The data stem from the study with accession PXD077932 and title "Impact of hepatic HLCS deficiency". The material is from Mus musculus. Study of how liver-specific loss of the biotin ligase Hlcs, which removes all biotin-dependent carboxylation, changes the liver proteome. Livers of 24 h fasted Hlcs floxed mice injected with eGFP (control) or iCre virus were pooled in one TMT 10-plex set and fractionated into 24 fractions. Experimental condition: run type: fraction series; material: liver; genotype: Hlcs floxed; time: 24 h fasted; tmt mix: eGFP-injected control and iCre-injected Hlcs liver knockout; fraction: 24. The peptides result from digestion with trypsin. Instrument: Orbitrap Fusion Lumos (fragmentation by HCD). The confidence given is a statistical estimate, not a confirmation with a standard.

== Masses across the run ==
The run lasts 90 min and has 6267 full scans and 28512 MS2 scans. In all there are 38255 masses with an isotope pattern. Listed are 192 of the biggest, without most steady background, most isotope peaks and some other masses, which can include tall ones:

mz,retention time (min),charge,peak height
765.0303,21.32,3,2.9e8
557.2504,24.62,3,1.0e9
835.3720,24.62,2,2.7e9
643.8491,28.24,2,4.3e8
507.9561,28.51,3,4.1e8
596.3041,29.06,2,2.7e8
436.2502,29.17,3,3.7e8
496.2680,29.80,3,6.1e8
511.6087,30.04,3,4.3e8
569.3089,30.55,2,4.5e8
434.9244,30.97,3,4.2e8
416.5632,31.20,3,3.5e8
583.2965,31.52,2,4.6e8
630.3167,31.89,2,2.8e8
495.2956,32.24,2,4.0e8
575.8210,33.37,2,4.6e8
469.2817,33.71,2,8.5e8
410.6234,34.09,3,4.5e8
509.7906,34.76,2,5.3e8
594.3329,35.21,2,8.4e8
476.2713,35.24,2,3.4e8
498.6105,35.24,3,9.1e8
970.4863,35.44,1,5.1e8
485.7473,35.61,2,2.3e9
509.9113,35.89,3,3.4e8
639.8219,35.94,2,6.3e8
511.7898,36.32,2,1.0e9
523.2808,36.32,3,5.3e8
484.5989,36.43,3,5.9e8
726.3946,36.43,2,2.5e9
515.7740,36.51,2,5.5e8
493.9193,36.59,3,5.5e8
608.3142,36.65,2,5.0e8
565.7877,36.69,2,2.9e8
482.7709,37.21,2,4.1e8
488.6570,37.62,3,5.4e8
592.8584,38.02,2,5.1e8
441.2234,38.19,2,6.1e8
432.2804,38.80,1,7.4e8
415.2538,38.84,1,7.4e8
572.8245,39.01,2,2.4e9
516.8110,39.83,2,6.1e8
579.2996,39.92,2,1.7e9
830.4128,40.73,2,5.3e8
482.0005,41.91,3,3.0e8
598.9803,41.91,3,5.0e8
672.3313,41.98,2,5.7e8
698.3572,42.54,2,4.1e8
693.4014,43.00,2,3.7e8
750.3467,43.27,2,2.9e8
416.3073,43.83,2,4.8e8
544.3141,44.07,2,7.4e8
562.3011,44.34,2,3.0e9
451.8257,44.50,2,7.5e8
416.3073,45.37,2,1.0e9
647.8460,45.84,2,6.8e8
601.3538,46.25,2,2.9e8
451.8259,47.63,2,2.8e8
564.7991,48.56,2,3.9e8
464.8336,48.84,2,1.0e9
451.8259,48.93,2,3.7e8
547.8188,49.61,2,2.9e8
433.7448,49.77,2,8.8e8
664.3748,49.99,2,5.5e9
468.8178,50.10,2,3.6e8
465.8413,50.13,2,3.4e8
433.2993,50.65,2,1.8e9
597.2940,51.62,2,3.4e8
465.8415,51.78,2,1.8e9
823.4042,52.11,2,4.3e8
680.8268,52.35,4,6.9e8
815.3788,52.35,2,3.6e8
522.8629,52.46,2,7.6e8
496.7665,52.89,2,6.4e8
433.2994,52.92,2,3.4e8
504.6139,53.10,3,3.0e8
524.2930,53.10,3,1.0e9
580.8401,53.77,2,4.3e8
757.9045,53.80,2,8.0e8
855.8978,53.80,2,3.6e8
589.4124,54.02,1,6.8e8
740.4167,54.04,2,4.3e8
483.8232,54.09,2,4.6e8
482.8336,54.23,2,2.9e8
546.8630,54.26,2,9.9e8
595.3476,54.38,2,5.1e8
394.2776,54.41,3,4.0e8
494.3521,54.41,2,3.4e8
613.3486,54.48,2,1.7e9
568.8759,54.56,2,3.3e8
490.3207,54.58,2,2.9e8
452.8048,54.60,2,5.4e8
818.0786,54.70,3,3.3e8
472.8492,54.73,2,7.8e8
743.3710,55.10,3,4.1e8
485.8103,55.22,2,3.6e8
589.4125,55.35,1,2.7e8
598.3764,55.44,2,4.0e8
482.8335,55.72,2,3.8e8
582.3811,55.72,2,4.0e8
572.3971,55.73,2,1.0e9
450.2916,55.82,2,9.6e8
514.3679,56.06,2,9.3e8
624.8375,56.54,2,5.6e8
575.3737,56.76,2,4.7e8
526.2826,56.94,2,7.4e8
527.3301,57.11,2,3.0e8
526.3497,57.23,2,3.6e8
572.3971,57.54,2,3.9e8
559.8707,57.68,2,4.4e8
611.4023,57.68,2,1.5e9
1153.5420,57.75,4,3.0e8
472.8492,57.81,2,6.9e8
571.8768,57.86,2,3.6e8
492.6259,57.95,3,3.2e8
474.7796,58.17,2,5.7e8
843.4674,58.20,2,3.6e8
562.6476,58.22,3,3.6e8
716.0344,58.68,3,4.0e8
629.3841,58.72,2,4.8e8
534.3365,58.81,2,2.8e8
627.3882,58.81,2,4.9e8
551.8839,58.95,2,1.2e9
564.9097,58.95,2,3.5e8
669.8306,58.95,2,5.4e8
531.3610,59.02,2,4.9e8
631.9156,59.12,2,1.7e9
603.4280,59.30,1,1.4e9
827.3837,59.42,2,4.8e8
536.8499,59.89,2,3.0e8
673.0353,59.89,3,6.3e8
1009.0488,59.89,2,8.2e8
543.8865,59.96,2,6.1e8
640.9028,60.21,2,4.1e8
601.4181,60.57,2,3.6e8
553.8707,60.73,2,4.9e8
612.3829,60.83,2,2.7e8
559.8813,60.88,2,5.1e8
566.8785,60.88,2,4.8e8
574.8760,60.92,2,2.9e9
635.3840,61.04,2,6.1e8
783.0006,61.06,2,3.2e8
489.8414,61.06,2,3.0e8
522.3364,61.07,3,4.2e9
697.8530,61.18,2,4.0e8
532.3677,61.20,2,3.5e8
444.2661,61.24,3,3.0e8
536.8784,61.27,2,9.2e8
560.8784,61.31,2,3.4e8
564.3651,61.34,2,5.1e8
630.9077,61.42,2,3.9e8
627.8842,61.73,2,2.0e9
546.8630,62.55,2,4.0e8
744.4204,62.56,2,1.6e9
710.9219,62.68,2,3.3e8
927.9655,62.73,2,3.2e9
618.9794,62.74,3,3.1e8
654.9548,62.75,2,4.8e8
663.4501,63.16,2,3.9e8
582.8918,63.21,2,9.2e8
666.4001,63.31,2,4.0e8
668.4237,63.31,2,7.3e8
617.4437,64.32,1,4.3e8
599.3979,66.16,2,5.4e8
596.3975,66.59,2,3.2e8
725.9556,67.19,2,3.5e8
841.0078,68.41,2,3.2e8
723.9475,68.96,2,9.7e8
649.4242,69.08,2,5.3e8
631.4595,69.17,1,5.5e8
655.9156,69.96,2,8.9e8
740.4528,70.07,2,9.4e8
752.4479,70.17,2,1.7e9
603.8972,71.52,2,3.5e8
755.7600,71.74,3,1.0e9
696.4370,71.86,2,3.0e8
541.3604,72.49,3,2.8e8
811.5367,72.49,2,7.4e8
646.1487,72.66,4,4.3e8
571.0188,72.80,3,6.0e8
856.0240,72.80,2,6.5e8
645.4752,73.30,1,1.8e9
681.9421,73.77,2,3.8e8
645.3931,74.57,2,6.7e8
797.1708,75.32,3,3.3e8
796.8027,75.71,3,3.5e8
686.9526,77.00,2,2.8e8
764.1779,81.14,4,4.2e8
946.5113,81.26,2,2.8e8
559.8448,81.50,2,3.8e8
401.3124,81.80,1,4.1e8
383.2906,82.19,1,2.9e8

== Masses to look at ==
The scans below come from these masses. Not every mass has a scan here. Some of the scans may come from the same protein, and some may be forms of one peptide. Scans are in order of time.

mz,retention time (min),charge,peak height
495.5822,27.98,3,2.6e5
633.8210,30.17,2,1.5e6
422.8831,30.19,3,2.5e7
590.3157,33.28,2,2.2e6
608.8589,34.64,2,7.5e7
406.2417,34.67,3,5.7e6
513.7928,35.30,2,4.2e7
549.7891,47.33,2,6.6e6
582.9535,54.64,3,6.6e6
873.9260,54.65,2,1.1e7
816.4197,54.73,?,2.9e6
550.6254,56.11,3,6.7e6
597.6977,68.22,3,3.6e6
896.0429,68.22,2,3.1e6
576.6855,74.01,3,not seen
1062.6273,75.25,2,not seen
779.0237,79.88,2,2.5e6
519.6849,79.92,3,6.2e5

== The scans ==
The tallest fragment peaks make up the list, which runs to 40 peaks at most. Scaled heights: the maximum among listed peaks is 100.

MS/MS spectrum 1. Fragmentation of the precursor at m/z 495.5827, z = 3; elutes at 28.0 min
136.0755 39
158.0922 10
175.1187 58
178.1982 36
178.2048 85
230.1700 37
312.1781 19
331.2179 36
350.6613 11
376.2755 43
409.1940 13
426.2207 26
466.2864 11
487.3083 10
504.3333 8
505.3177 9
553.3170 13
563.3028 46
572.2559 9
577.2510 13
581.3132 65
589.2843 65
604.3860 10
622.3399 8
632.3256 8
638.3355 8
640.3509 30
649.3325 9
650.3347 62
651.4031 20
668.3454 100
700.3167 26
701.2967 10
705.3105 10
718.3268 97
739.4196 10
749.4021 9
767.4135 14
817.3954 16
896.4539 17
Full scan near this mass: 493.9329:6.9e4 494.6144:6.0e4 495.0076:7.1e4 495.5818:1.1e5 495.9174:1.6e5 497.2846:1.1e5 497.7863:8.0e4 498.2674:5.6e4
Sequence: [+229.1629]-TYSSVEYNHR
Probability correct: 0.99
Protein: Pro-cathepsin H (Ctsh, P49935)
Annotated peaks:
136.0755,immonium Y
158.0922,y1-NH3+
175.1187,y1+
230.1700,tag ion
312.1781,y2+
331.2179,b1+
350.6613,y5-H2O++
426.2207,y3+
466.2864,a2+
553.3170,a3+
563.3028,b3-H2O+
572.2559,y4-NH3+
581.3132,b3+
589.2843,y4+
640.3509,a4+
650.3347,b4-H2O+
668.3454,b4+
700.3167,y5-H2O+
701.2967,y5-NH3+
718.3268,y5+
739.4196,a5+
749.4021,b5-H2O+
767.4135,b5+
817.3954,y6+
896.4539,b6+

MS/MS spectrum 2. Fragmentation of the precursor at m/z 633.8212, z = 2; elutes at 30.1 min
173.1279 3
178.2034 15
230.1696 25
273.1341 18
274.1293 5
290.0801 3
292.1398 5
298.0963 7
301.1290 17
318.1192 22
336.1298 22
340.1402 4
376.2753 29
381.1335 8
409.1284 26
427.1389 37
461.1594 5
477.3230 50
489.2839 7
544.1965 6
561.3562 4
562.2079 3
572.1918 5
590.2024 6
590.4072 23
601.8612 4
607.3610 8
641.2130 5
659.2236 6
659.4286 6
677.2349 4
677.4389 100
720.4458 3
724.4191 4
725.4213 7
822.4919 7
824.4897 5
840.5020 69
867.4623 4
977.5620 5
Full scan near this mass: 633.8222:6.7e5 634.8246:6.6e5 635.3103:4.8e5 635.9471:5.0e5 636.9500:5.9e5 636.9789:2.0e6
Sequence: EC[+57.0215]HYSITK[+229.1629]
Probability correct: 0.99
Protein: Cysteine sulfinic acid decarboxylase (Csad, Q9DBE0)
Annotated peaks:
230.1696,tag ion
273.1341,internal-HY-CO
290.0801,b2+
298.0963,internal-C[+57.0215]H
301.1290,internal-HY
376.2753,y1+
409.1284,b3-H2O+
427.1389,b3+
461.1594,internal-C[+57.0215]HY
477.3230,y2+
489.2839,y6++
562.2079,a4+
572.1918,b4-H2O+
590.2024,b4+
590.4072,y3+
659.2236,b5-H2O+
659.4286,y4-H2O+
677.2349,b5+
677.4389,y4+
822.4919,y5-H2O+
840.5020,y5+
977.5620,y6+

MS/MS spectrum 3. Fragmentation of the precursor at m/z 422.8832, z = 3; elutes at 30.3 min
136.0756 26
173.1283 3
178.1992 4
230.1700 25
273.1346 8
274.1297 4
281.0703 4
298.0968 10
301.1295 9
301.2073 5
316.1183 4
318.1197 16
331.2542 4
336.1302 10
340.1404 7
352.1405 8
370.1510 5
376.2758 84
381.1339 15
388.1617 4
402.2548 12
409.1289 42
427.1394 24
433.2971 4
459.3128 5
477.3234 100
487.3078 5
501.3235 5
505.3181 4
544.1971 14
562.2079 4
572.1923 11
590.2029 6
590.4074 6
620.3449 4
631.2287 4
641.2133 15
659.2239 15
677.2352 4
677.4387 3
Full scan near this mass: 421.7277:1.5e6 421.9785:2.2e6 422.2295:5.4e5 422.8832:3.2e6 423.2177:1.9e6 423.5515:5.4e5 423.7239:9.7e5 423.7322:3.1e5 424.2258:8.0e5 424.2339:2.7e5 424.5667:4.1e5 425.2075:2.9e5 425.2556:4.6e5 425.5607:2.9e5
The same neutral mass as scan 2, at another charge and at about the same time. Recurring here: scan 2's b3+, b4+, b5+, y1+, y2+, y3+ and y4+.
Sequence: EC[+57.0215]HYSITK[+229.1629]
Probability correct: 0.99
Protein: Cysteine sulfinic acid decarboxylase (Csad, Q9DBE0)
Annotated peaks:
136.0756,immonium Y
230.1700,tag ion
273.1346,internal-HY-CO
298.0968,internal-C[+57.0215]H
301.1295,internal-HY
370.1510,internal-HYS-H2O
376.2758,y1+
388.1617,internal-HYS
409.1289,b3-H2O+
427.1394,b3+
459.3128,y2-H2O+
477.3234,y2+
562.2079,a4+
572.1923,b4-H2O+
590.2029,b4+
590.4074,y3+
659.2239,b5-H2O+
677.2352,b5+
677.4387,y4+

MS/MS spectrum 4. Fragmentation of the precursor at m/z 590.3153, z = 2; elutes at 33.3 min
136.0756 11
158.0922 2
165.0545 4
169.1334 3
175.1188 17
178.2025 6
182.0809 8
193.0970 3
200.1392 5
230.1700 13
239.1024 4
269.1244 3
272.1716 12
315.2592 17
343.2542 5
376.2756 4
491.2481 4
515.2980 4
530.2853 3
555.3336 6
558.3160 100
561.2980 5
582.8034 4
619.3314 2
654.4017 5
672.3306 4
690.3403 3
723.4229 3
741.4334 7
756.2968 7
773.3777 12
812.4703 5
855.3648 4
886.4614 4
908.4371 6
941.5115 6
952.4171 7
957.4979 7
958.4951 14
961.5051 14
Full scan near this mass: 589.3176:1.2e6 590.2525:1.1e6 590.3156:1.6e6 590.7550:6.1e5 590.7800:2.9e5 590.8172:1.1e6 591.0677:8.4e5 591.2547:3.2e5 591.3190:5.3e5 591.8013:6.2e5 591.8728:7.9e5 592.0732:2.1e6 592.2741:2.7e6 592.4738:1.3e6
Sequence: [+229.1629]-IM[+15.9949]EVSAER
Probability correct: 0.99
Protein: Phosphorylase b kinase gamma catalytic chain, liver/testis isoform (Phkg2, Q9DB30)
Annotated peaks:
158.0922,y1-NH3+
175.1188,y1+
230.1700,tag ion
315.2592,a1+
343.2542,b1+
555.3336,b3-CH4SO+
558.3160,prec-CH4SO++
561.2980,y5+
619.3314,b3+
654.4017,b4-CH4SO+
672.3306,y6-H2O+
690.3403,y6+
741.4334,b5-CH4SO+
773.3777,y7-CH4SO+
812.4703,b6-CH4SO+
941.5115,b7-CH4SO+

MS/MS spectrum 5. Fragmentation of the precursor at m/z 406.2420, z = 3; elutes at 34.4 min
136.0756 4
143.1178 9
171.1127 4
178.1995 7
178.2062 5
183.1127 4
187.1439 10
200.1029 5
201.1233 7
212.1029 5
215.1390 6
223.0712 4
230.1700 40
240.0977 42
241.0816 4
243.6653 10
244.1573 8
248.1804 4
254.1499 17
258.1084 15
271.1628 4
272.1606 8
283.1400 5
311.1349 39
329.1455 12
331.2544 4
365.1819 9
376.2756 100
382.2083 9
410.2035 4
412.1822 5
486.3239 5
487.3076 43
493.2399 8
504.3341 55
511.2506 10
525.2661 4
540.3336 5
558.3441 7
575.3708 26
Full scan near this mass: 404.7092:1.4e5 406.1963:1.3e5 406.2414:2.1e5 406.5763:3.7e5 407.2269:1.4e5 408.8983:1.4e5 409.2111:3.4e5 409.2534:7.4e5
Sequence: EQAVTLAQK[+229.1629]
Probability correct: 0.99
Protein: Succinate--CoA ligase [ADP-forming] subunit beta, mitochondrial (Sucla2, Q9Z2I9)
Annotated peaks:
143.1178,internal-AV-CO
171.1127,internal-AV
183.1127,internal-VT-H2O
187.1439,internal-TL-CO
200.1029,internal-QA
201.1233,internal-VT
215.1390,internal-TL
230.1700,tag ion
240.0977,b2-H2O+
241.0816,b2-NH3+
244.1573,y2-NH3++
254.1499,internal-AVT-H2O
258.1084,b2+
272.1606,internal-AVT
311.1349,b3-H2O+
329.1455,b3+
376.2756,y1+
410.2035,b4-H2O+
486.3239,y2-H2O+
487.3076,y2-NH3+
504.3341,y2+
511.2506,b5-H2O+
558.3441,y3-NH3+
575.3708,y3+

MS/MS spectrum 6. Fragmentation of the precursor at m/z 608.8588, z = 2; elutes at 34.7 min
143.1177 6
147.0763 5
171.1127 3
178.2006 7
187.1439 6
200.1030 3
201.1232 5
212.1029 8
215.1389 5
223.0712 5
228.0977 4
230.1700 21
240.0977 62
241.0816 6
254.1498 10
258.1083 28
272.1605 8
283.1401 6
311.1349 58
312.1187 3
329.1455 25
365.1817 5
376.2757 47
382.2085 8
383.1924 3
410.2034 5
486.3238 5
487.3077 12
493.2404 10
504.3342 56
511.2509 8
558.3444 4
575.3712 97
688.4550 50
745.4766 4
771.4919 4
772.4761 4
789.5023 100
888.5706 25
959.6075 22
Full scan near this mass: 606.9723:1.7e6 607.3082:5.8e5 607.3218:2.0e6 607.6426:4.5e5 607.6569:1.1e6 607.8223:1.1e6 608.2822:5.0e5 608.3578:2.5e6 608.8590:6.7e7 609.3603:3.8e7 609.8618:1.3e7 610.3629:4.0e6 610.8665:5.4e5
The same neutral mass as scan 5, at another charge and at about the same time. Shared peaks include scan 5's b2+, b3+, y1+, y2+ and y3+.
Sequence: EQAVTLAQK[+229.1629]
Probability correct: 0.99
Protein: Succinate--CoA ligase [ADP-forming] subunit beta, mitochondrial (Sucla2, Q9Z2I9)
Annotated peaks:
143.1177,internal-AV-CO
171.1127,internal-AV
187.1439,internal-TL-CO
200.1030,internal-QA
201.1232,internal-VT
215.1389,internal-TL
230.1700,tag ion
240.0977,b2-H2O+
241.0816,b2-NH3+
254.1498,internal-AVT-H2O
258.1083,b2+
272.1605,internal-AVT
311.1349,b3-H2O+
312.1187,b3-NH3+
329.1455,b3+
376.2757,y1+
410.2034,b4-H2O+
486.3238,y2-H2O+
487.3077,y2-NH3+
504.3342,y2+
511.2509,b5-H2O+
558.3444,y3-NH3+
575.3712,y3+
688.4550,y4+
771.4919,y5-H2O+
772.4761,y5-NH3+
789.5023,y5+
888.5706,y6+
959.6075,y7+

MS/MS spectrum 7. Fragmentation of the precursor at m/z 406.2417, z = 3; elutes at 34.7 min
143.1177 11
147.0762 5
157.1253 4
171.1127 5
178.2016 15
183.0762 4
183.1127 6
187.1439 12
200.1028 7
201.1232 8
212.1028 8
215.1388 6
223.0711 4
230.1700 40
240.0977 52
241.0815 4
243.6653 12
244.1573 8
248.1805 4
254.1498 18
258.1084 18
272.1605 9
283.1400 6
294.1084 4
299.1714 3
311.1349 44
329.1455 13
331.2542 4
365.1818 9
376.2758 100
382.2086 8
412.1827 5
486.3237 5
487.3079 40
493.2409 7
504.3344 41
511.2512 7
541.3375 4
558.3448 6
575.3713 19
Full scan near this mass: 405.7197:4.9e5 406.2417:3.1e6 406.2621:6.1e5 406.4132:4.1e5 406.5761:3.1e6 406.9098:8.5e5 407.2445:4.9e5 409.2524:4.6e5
The same neutral mass as scan 6, in a different charge state and at about the same time. Shared peaks include scan 6's b2+, b3+, y1+, y2+ and y3+.
Sequence: EQAVTLAQK[+229.1629]
Probability correct: 0.99
Protein: Succinate--CoA ligase [ADP-forming] subunit beta, mitochondrial (Sucla2, Q9Z2I9)
Annotated peaks:
143.1177,internal-AV-CO
171.1127,internal-AV
183.1127,internal-VT-H2O
187.1439,internal-TL-CO
200.1028,internal-QA
201.1232,internal-VT
215.1388,internal-TL
230.1700,tag ion
240.0977,b2-H2O+
241.0815,b2-NH3+
244.1573,y2-NH3++
254.1498,internal-AVT-H2O
258.1084,b2+
272.1605,internal-AVT
299.1714,internal-QAV
311.1349,b3-H2O+
329.1455,b3+
376.2758,y1+
486.3237,y2-H2O+
487.3079,y2-NH3+
504.3344,y2+
511.2512,b5-H2O+
558.3448,y3-NH3+
575.3713,y3+

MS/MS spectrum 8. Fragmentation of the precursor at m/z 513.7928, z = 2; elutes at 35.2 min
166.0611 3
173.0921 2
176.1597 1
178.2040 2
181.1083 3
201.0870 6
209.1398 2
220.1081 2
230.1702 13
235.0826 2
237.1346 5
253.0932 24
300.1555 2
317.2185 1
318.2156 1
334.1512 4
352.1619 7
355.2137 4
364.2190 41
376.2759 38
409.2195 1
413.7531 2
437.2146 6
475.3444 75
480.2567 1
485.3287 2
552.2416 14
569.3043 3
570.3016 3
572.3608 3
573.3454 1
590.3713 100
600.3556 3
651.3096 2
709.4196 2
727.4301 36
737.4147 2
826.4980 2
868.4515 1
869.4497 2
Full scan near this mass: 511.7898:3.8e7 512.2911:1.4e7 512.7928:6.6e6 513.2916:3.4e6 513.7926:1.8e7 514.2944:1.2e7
Sequence: EAVHDVK[+229.1629]
Probability correct: 0.75
Annotated peaks:
173.0921,a2+
201.0870,b2+
209.1398,internal-VH-CO
230.1702,tag ion
237.1346,internal-VH
253.0932,internal-HD
300.1555,b3+
352.1619,internal-VHD
355.2137,y4-H2O++
364.2190,y4++
376.2759,y1+
409.2195,a4+
413.7531,y5++
437.2146,b4+
475.3444,y2+
552.2416,b5+
572.3608,y3-H2O+
573.3454,y3-NH3+
590.3713,y3+
651.3096,b6+
709.4196,y4-H2O+
727.4301,y4+
826.4980,y5+

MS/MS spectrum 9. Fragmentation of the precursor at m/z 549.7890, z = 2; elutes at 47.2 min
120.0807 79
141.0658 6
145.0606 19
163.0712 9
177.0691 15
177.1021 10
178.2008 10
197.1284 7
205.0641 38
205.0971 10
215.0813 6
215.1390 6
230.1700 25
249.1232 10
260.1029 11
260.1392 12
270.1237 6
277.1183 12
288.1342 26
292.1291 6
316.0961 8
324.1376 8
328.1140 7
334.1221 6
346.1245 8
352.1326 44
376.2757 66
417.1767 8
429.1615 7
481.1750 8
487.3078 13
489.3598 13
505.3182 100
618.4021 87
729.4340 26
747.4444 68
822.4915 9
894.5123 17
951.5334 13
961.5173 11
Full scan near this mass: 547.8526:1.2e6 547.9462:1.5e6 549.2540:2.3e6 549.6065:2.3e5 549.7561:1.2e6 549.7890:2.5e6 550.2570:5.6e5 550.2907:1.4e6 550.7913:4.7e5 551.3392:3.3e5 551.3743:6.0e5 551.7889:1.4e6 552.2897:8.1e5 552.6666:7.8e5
Sequence: M[+15.9949]GFEIEK[+229.1629]
Probability correct: 0.99
Protein: Ataxin-10 (Atxn10, P28658)
Annotated peaks:
120.0807,immonium F
141.0658,b2-CH4SO+
177.0691,a2+
177.1021,internal-GF-CO
205.0641,b2+
205.0971,internal-GF
230.1700,tag ion
249.1232,internal-FE-CO
277.1183,internal-FE
288.1342,b3-CH4SO+
324.1376,a3+
334.1221,b3-H2O+
352.1326,b3+
376.2757,y1+
417.1767,b4-CH4SO+
481.1750,b4+
487.3078,y2-H2O+
505.3182,y2+
618.4021,y3+
729.4340,y4-H2O+
747.4444,y4+
894.5123,y5+
951.5334,y6+

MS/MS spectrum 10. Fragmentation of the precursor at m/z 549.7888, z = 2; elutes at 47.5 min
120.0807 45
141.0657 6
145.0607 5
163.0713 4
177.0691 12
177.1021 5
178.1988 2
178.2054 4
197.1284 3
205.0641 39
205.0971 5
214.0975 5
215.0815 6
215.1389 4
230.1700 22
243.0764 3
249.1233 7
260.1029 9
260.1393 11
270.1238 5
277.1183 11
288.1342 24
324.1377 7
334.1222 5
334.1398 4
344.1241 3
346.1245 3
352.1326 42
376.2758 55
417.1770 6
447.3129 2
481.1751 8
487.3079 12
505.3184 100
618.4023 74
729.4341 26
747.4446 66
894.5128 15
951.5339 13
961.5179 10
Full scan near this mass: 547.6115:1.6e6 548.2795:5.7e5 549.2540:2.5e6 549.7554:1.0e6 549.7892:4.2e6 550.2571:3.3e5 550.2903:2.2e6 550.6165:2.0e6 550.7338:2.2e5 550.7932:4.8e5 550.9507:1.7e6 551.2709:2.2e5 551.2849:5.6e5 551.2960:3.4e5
Same precursor as scan 9 and at about the same time. Recurring here: scan 9's b3+, b4+, y1+, y2+, y3+, y4+, y5+ and y6+.
Sequence: M[+15.9949]GFEIEK[+229.1629]
Probability correct: 0.99
Protein: Ataxin-10 (Atxn10, P28658)
Annotated peaks:
120.0807,immonium F
141.0657,b2-CH4SO+
177.0691,a2+
177.1021,internal-GF-CO
205.0641,b2+
205.0971,internal-GF
230.1700,tag ion
249.1233,internal-FE-CO
277.1183,internal-FE
288.1342,b3-CH4SO+
324.1377,a3+
334.1222,b3-H2O+
334.1398,internal-GFE
352.1326,b3+
376.2758,y1+
417.1770,b4-CH4SO+
481.1751,b4+
487.3079,y2-H2O+
505.3184,y2+
618.4023,y3+
729.4341,y4-H2O+
747.4446,y4+
894.5128,y5+
951.5339,y6+

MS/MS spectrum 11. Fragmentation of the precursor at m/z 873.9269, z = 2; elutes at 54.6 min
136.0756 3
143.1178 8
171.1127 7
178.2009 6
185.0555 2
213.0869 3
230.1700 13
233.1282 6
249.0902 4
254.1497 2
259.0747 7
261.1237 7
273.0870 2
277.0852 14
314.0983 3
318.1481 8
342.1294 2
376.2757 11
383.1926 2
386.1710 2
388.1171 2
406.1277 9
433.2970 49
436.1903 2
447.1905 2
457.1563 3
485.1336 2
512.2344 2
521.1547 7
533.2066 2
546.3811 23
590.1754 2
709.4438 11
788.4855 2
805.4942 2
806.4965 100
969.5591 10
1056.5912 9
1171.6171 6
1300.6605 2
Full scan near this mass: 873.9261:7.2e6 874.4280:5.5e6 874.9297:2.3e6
Sequence: GIM[+15.9949]EEDSYPYIGK[+229.1629]
Probability correct: 0.99
Protein: Pro-cathepsin H (Ctsh, P49935)
Annotated peaks:
136.0756,immonium Y
143.1178,a2+
171.1127,b2+
230.1700,tag ion
233.1282,internal-YP-CO
249.0902,internal-M[+15.9949]E-CO
254.1497,b3-CH4SO+
259.0747,internal-M[+15.9949]E-H2O
261.1237,internal-YP
277.0852,internal-M[+15.9949]E
318.1481,b3+
376.2757,y1+
383.1926,b4-CH4SO+
388.1171,internal-M[+15.9949]EE-H2O
406.1277,internal-M[+15.9949]EE
433.2970,y2+
447.1905,b4+
512.2344,b5-CH4SO+
521.1547,internal-M[+15.9949]EED
546.3811,y3+
709.4438,y4+
806.4965,y5+
969.5591,y6+
1056.5912,y7+
1171.6171,y8+
1300.6605,y9+

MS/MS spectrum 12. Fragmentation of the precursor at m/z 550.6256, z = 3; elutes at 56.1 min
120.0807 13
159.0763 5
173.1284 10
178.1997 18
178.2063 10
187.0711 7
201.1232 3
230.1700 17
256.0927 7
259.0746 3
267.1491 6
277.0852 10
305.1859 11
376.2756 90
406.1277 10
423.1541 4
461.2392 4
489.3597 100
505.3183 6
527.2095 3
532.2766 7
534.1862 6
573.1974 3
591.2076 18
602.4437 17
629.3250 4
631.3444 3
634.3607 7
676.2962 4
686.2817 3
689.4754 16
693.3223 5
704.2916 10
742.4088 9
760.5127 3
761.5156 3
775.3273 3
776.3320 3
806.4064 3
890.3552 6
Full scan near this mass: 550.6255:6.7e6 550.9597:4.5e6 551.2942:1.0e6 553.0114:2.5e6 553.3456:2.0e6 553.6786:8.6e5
Sequence: M[+15.9949]EEQGLADASLLK[+229.1629]
Probability correct: 0.99
Protein: Ataxin-10 (Atxn10, P28658)
Annotated peaks:
159.0763,internal-AS
173.1284,internal-SL-CO
187.0711,internal-AD
201.1232,internal-SL
230.1700,tag ion
259.0746,b2-H2O+
277.0852,b2+
376.2756,y1+
406.1277,b3+
489.3597,y2+
527.2095,b5-CH4SO+
534.1862,b4+
573.1974,b5-H2O+
591.2076,b5+
602.4437,y3+
676.2962,a6+
686.2817,b6-H2O+
689.4754,y4+
704.2916,b6+
760.5127,y5+
775.3273,b7+
890.3552,b8+

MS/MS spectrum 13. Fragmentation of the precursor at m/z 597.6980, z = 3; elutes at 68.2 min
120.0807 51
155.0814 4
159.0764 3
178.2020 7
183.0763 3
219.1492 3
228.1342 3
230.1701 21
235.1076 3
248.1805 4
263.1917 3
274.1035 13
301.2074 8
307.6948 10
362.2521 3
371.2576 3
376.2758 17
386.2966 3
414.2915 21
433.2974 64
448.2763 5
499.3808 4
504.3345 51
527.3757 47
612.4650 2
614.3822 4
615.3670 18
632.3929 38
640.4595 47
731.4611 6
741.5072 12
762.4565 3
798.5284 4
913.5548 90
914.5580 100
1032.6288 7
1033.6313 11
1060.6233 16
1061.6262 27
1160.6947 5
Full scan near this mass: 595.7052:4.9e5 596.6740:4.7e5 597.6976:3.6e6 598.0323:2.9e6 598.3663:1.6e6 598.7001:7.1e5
Sequence: [+229.1629]-ALLLTGDFVQAGK[+229.1629]
Probability correct: 0.99
Protein: Large ribosomal subunit protein mL46 (Mrpl46, Q9EQI8)
Annotated peaks:
120.0807,immonium F
159.0764,internal-TG
228.1342,internal-VQ
230.1701,tag ion
274.1035,internal-TGD
301.2074,b1+
376.2758,y1+
386.2966,a2+
414.2915,b2+
433.2974,y2+
499.3808,a3+
504.3345,y3+
527.3757,b3+
612.4650,a4+
614.3822,y4-H2O+
615.3670,y4-NH3+
632.3929,y4+
640.4595,b4+
731.4611,y5+
741.5072,b5+
798.5284,b6+
913.5548,b7+
914.5580,b7+ M+1
1032.6288,a8+
1060.6233,b8+

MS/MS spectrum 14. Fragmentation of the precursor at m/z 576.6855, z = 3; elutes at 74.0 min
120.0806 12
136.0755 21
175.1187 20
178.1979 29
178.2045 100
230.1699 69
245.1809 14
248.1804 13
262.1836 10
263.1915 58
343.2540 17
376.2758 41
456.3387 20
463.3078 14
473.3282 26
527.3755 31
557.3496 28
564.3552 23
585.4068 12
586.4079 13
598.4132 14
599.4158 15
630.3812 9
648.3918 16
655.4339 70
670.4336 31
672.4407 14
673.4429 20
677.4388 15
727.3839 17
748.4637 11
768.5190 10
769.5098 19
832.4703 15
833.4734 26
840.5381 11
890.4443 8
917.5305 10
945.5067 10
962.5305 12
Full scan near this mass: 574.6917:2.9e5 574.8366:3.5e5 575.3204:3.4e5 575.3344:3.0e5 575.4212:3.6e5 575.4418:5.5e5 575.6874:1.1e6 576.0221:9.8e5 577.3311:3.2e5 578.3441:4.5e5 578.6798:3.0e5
Sequence: [+229.1629]-LLAAGLQC[+57.0215]SALLLR
Probability correct: 0.99
Protein: Cysteine sulfinic acid decarboxylase (Csad, Q9DBE0)
Annotated peaks:
175.1187,y1+
230.1699,tag ion
343.2540,b1+
456.3387,b2+
527.3755,b3+
585.4068,y5+
598.4132,b4+
655.4339,b5+
672.4407,y6+
768.5190,b6+
832.4703,y7+

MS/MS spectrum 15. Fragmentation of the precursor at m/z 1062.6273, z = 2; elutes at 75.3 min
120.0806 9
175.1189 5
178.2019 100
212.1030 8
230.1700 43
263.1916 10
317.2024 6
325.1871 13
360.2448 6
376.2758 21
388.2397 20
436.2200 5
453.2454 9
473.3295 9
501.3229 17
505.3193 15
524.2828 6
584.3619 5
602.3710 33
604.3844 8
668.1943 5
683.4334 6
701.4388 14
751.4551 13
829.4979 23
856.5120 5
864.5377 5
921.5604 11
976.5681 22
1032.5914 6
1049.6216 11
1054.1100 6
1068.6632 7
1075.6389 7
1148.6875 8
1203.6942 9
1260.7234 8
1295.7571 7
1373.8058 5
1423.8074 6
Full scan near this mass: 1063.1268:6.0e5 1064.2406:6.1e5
Sequence: [+229.1629]-SALTVQFVQGIFVEK[+229.1629]
Probability correct: 0.99
Protein: Ras-related protein Rap-1A (Rap1a, P62835) (or a close relative)
Annotated peaks:
120.0806,immonium F
230.1700,tag ion
317.2024,b1+
360.2448,a2+
376.2758,y1+
388.2397,b2+
473.3295,a3+
501.3229,b3+
505.3193,y2+
584.3619,b4-H2O+
602.3710,b4+
604.3844,y3+
683.4334,b5-H2O+
701.4388,b5+
751.4551,y4+
829.4979,b6+
864.5377,y5+
921.5604,y6+
976.5681,b7+
1032.5914,y7-NH3+
1049.6216,y7+
1054.1100,prec-NH3++
1075.6389,b8+
1148.6875,y8+
1203.6942,b9+
1260.7234,b10+
1295.7571,y9+
1373.8058,b11+
1423.8074,y10+

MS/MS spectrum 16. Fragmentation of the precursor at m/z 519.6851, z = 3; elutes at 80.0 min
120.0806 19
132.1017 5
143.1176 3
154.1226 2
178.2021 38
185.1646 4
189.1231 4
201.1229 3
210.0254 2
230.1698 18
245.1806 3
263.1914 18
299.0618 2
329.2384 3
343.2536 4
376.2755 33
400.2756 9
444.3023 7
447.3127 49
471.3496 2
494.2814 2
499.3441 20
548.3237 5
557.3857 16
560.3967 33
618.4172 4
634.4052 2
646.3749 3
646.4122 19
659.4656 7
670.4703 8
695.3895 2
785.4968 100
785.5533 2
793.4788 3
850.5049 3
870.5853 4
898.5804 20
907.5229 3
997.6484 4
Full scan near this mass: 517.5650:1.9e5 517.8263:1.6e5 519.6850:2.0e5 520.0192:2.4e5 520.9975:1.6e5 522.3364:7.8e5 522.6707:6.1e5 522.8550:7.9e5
Sequence: [+229.1629]-ITLLDIVIAK[+229.1629]
Probability correct: 0.99
Protein: Ataxin-10 (Atxn10, P28658)
Annotated peaks:
230.1698,tag ion
343.2536,b1+
376.2755,y1+
444.3023,b2+
447.3127,y2+
557.3857,b3+
560.3967,y3+
659.4656,y4+
670.4703,b4+
785.4968,b5+
870.5853,a6+
898.5804,b6+
997.6484,b7+

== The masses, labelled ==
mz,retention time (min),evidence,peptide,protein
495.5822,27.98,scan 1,[+229.1629]-TYSSVEYNHR,Ctsh
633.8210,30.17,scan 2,EC[+57.0215]HYSITK[+229.1629],Csad
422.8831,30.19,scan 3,EC[+57.0215]HYSITK[+229.1629],Csad
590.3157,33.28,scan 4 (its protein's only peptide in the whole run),[+229.1629]-IM[+15.9949]EVSAER,Phkg2 (rests on one peptide)
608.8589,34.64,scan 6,EQAVTLAQK[+229.1629],Sucla2
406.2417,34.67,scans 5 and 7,EQAVTLAQK[+229.1629],Sucla2
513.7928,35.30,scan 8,EAVHDVK[+229.1629] (uncertain),-
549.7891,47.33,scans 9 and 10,M[+15.9949]GFEIEK[+229.1629],Atxn10
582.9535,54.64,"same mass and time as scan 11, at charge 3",GIM[+15.9949]EEDSYPYIGK[+229.1629],Ctsh
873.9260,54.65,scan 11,GIM[+15.9949]EEDSYPYIGK[+229.1629],Ctsh
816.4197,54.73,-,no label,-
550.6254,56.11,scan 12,M[+15.9949]EEQGLADASLLK[+229.1629],Atxn10
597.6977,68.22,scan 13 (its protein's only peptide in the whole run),[+229.1629]-ALLLTGDFVQAGK[+229.1629],Mrpl46 (rests on one peptide)
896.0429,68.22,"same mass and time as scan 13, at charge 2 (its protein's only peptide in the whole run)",[+229.1629]-ALLLTGDFVQAGK[+229.1629],Mrpl46 (rests on one peptide)
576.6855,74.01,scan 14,[+229.1629]-LLAAGLQC[+57.0215]SALLLR,Csad
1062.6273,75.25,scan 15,[+229.1629]-SALTVQFVQGIFVEK[+229.1629],Rap1a (or a close relative)
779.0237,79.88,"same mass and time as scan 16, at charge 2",[+229.1629]-ITLLDIVIAK[+229.1629],Atxn10
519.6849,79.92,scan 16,[+229.1629]-ITLLDIVIAK[+229.1629],Atxn10

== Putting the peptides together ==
- Scans 1 and 11: 2 peptides of Pro-cathepsin H (Ctsh, P49935). These scans cover residues 43-52 and 196-208 of its 333 residues.
- Scans 2, 3 and 14: 2 peptides of Cysteine sulfinic acid decarboxylase (Csad, Q9DBE0). These scans cover residues 189-196 and 306-319 of its 493 residues.
- Scans 9, 10, 12 and 16: 3 peptides of Ataxin-10 (Atxn10, P28658). These scans cover residues 244-253, 439-451 and 453-459 of its 475 residues.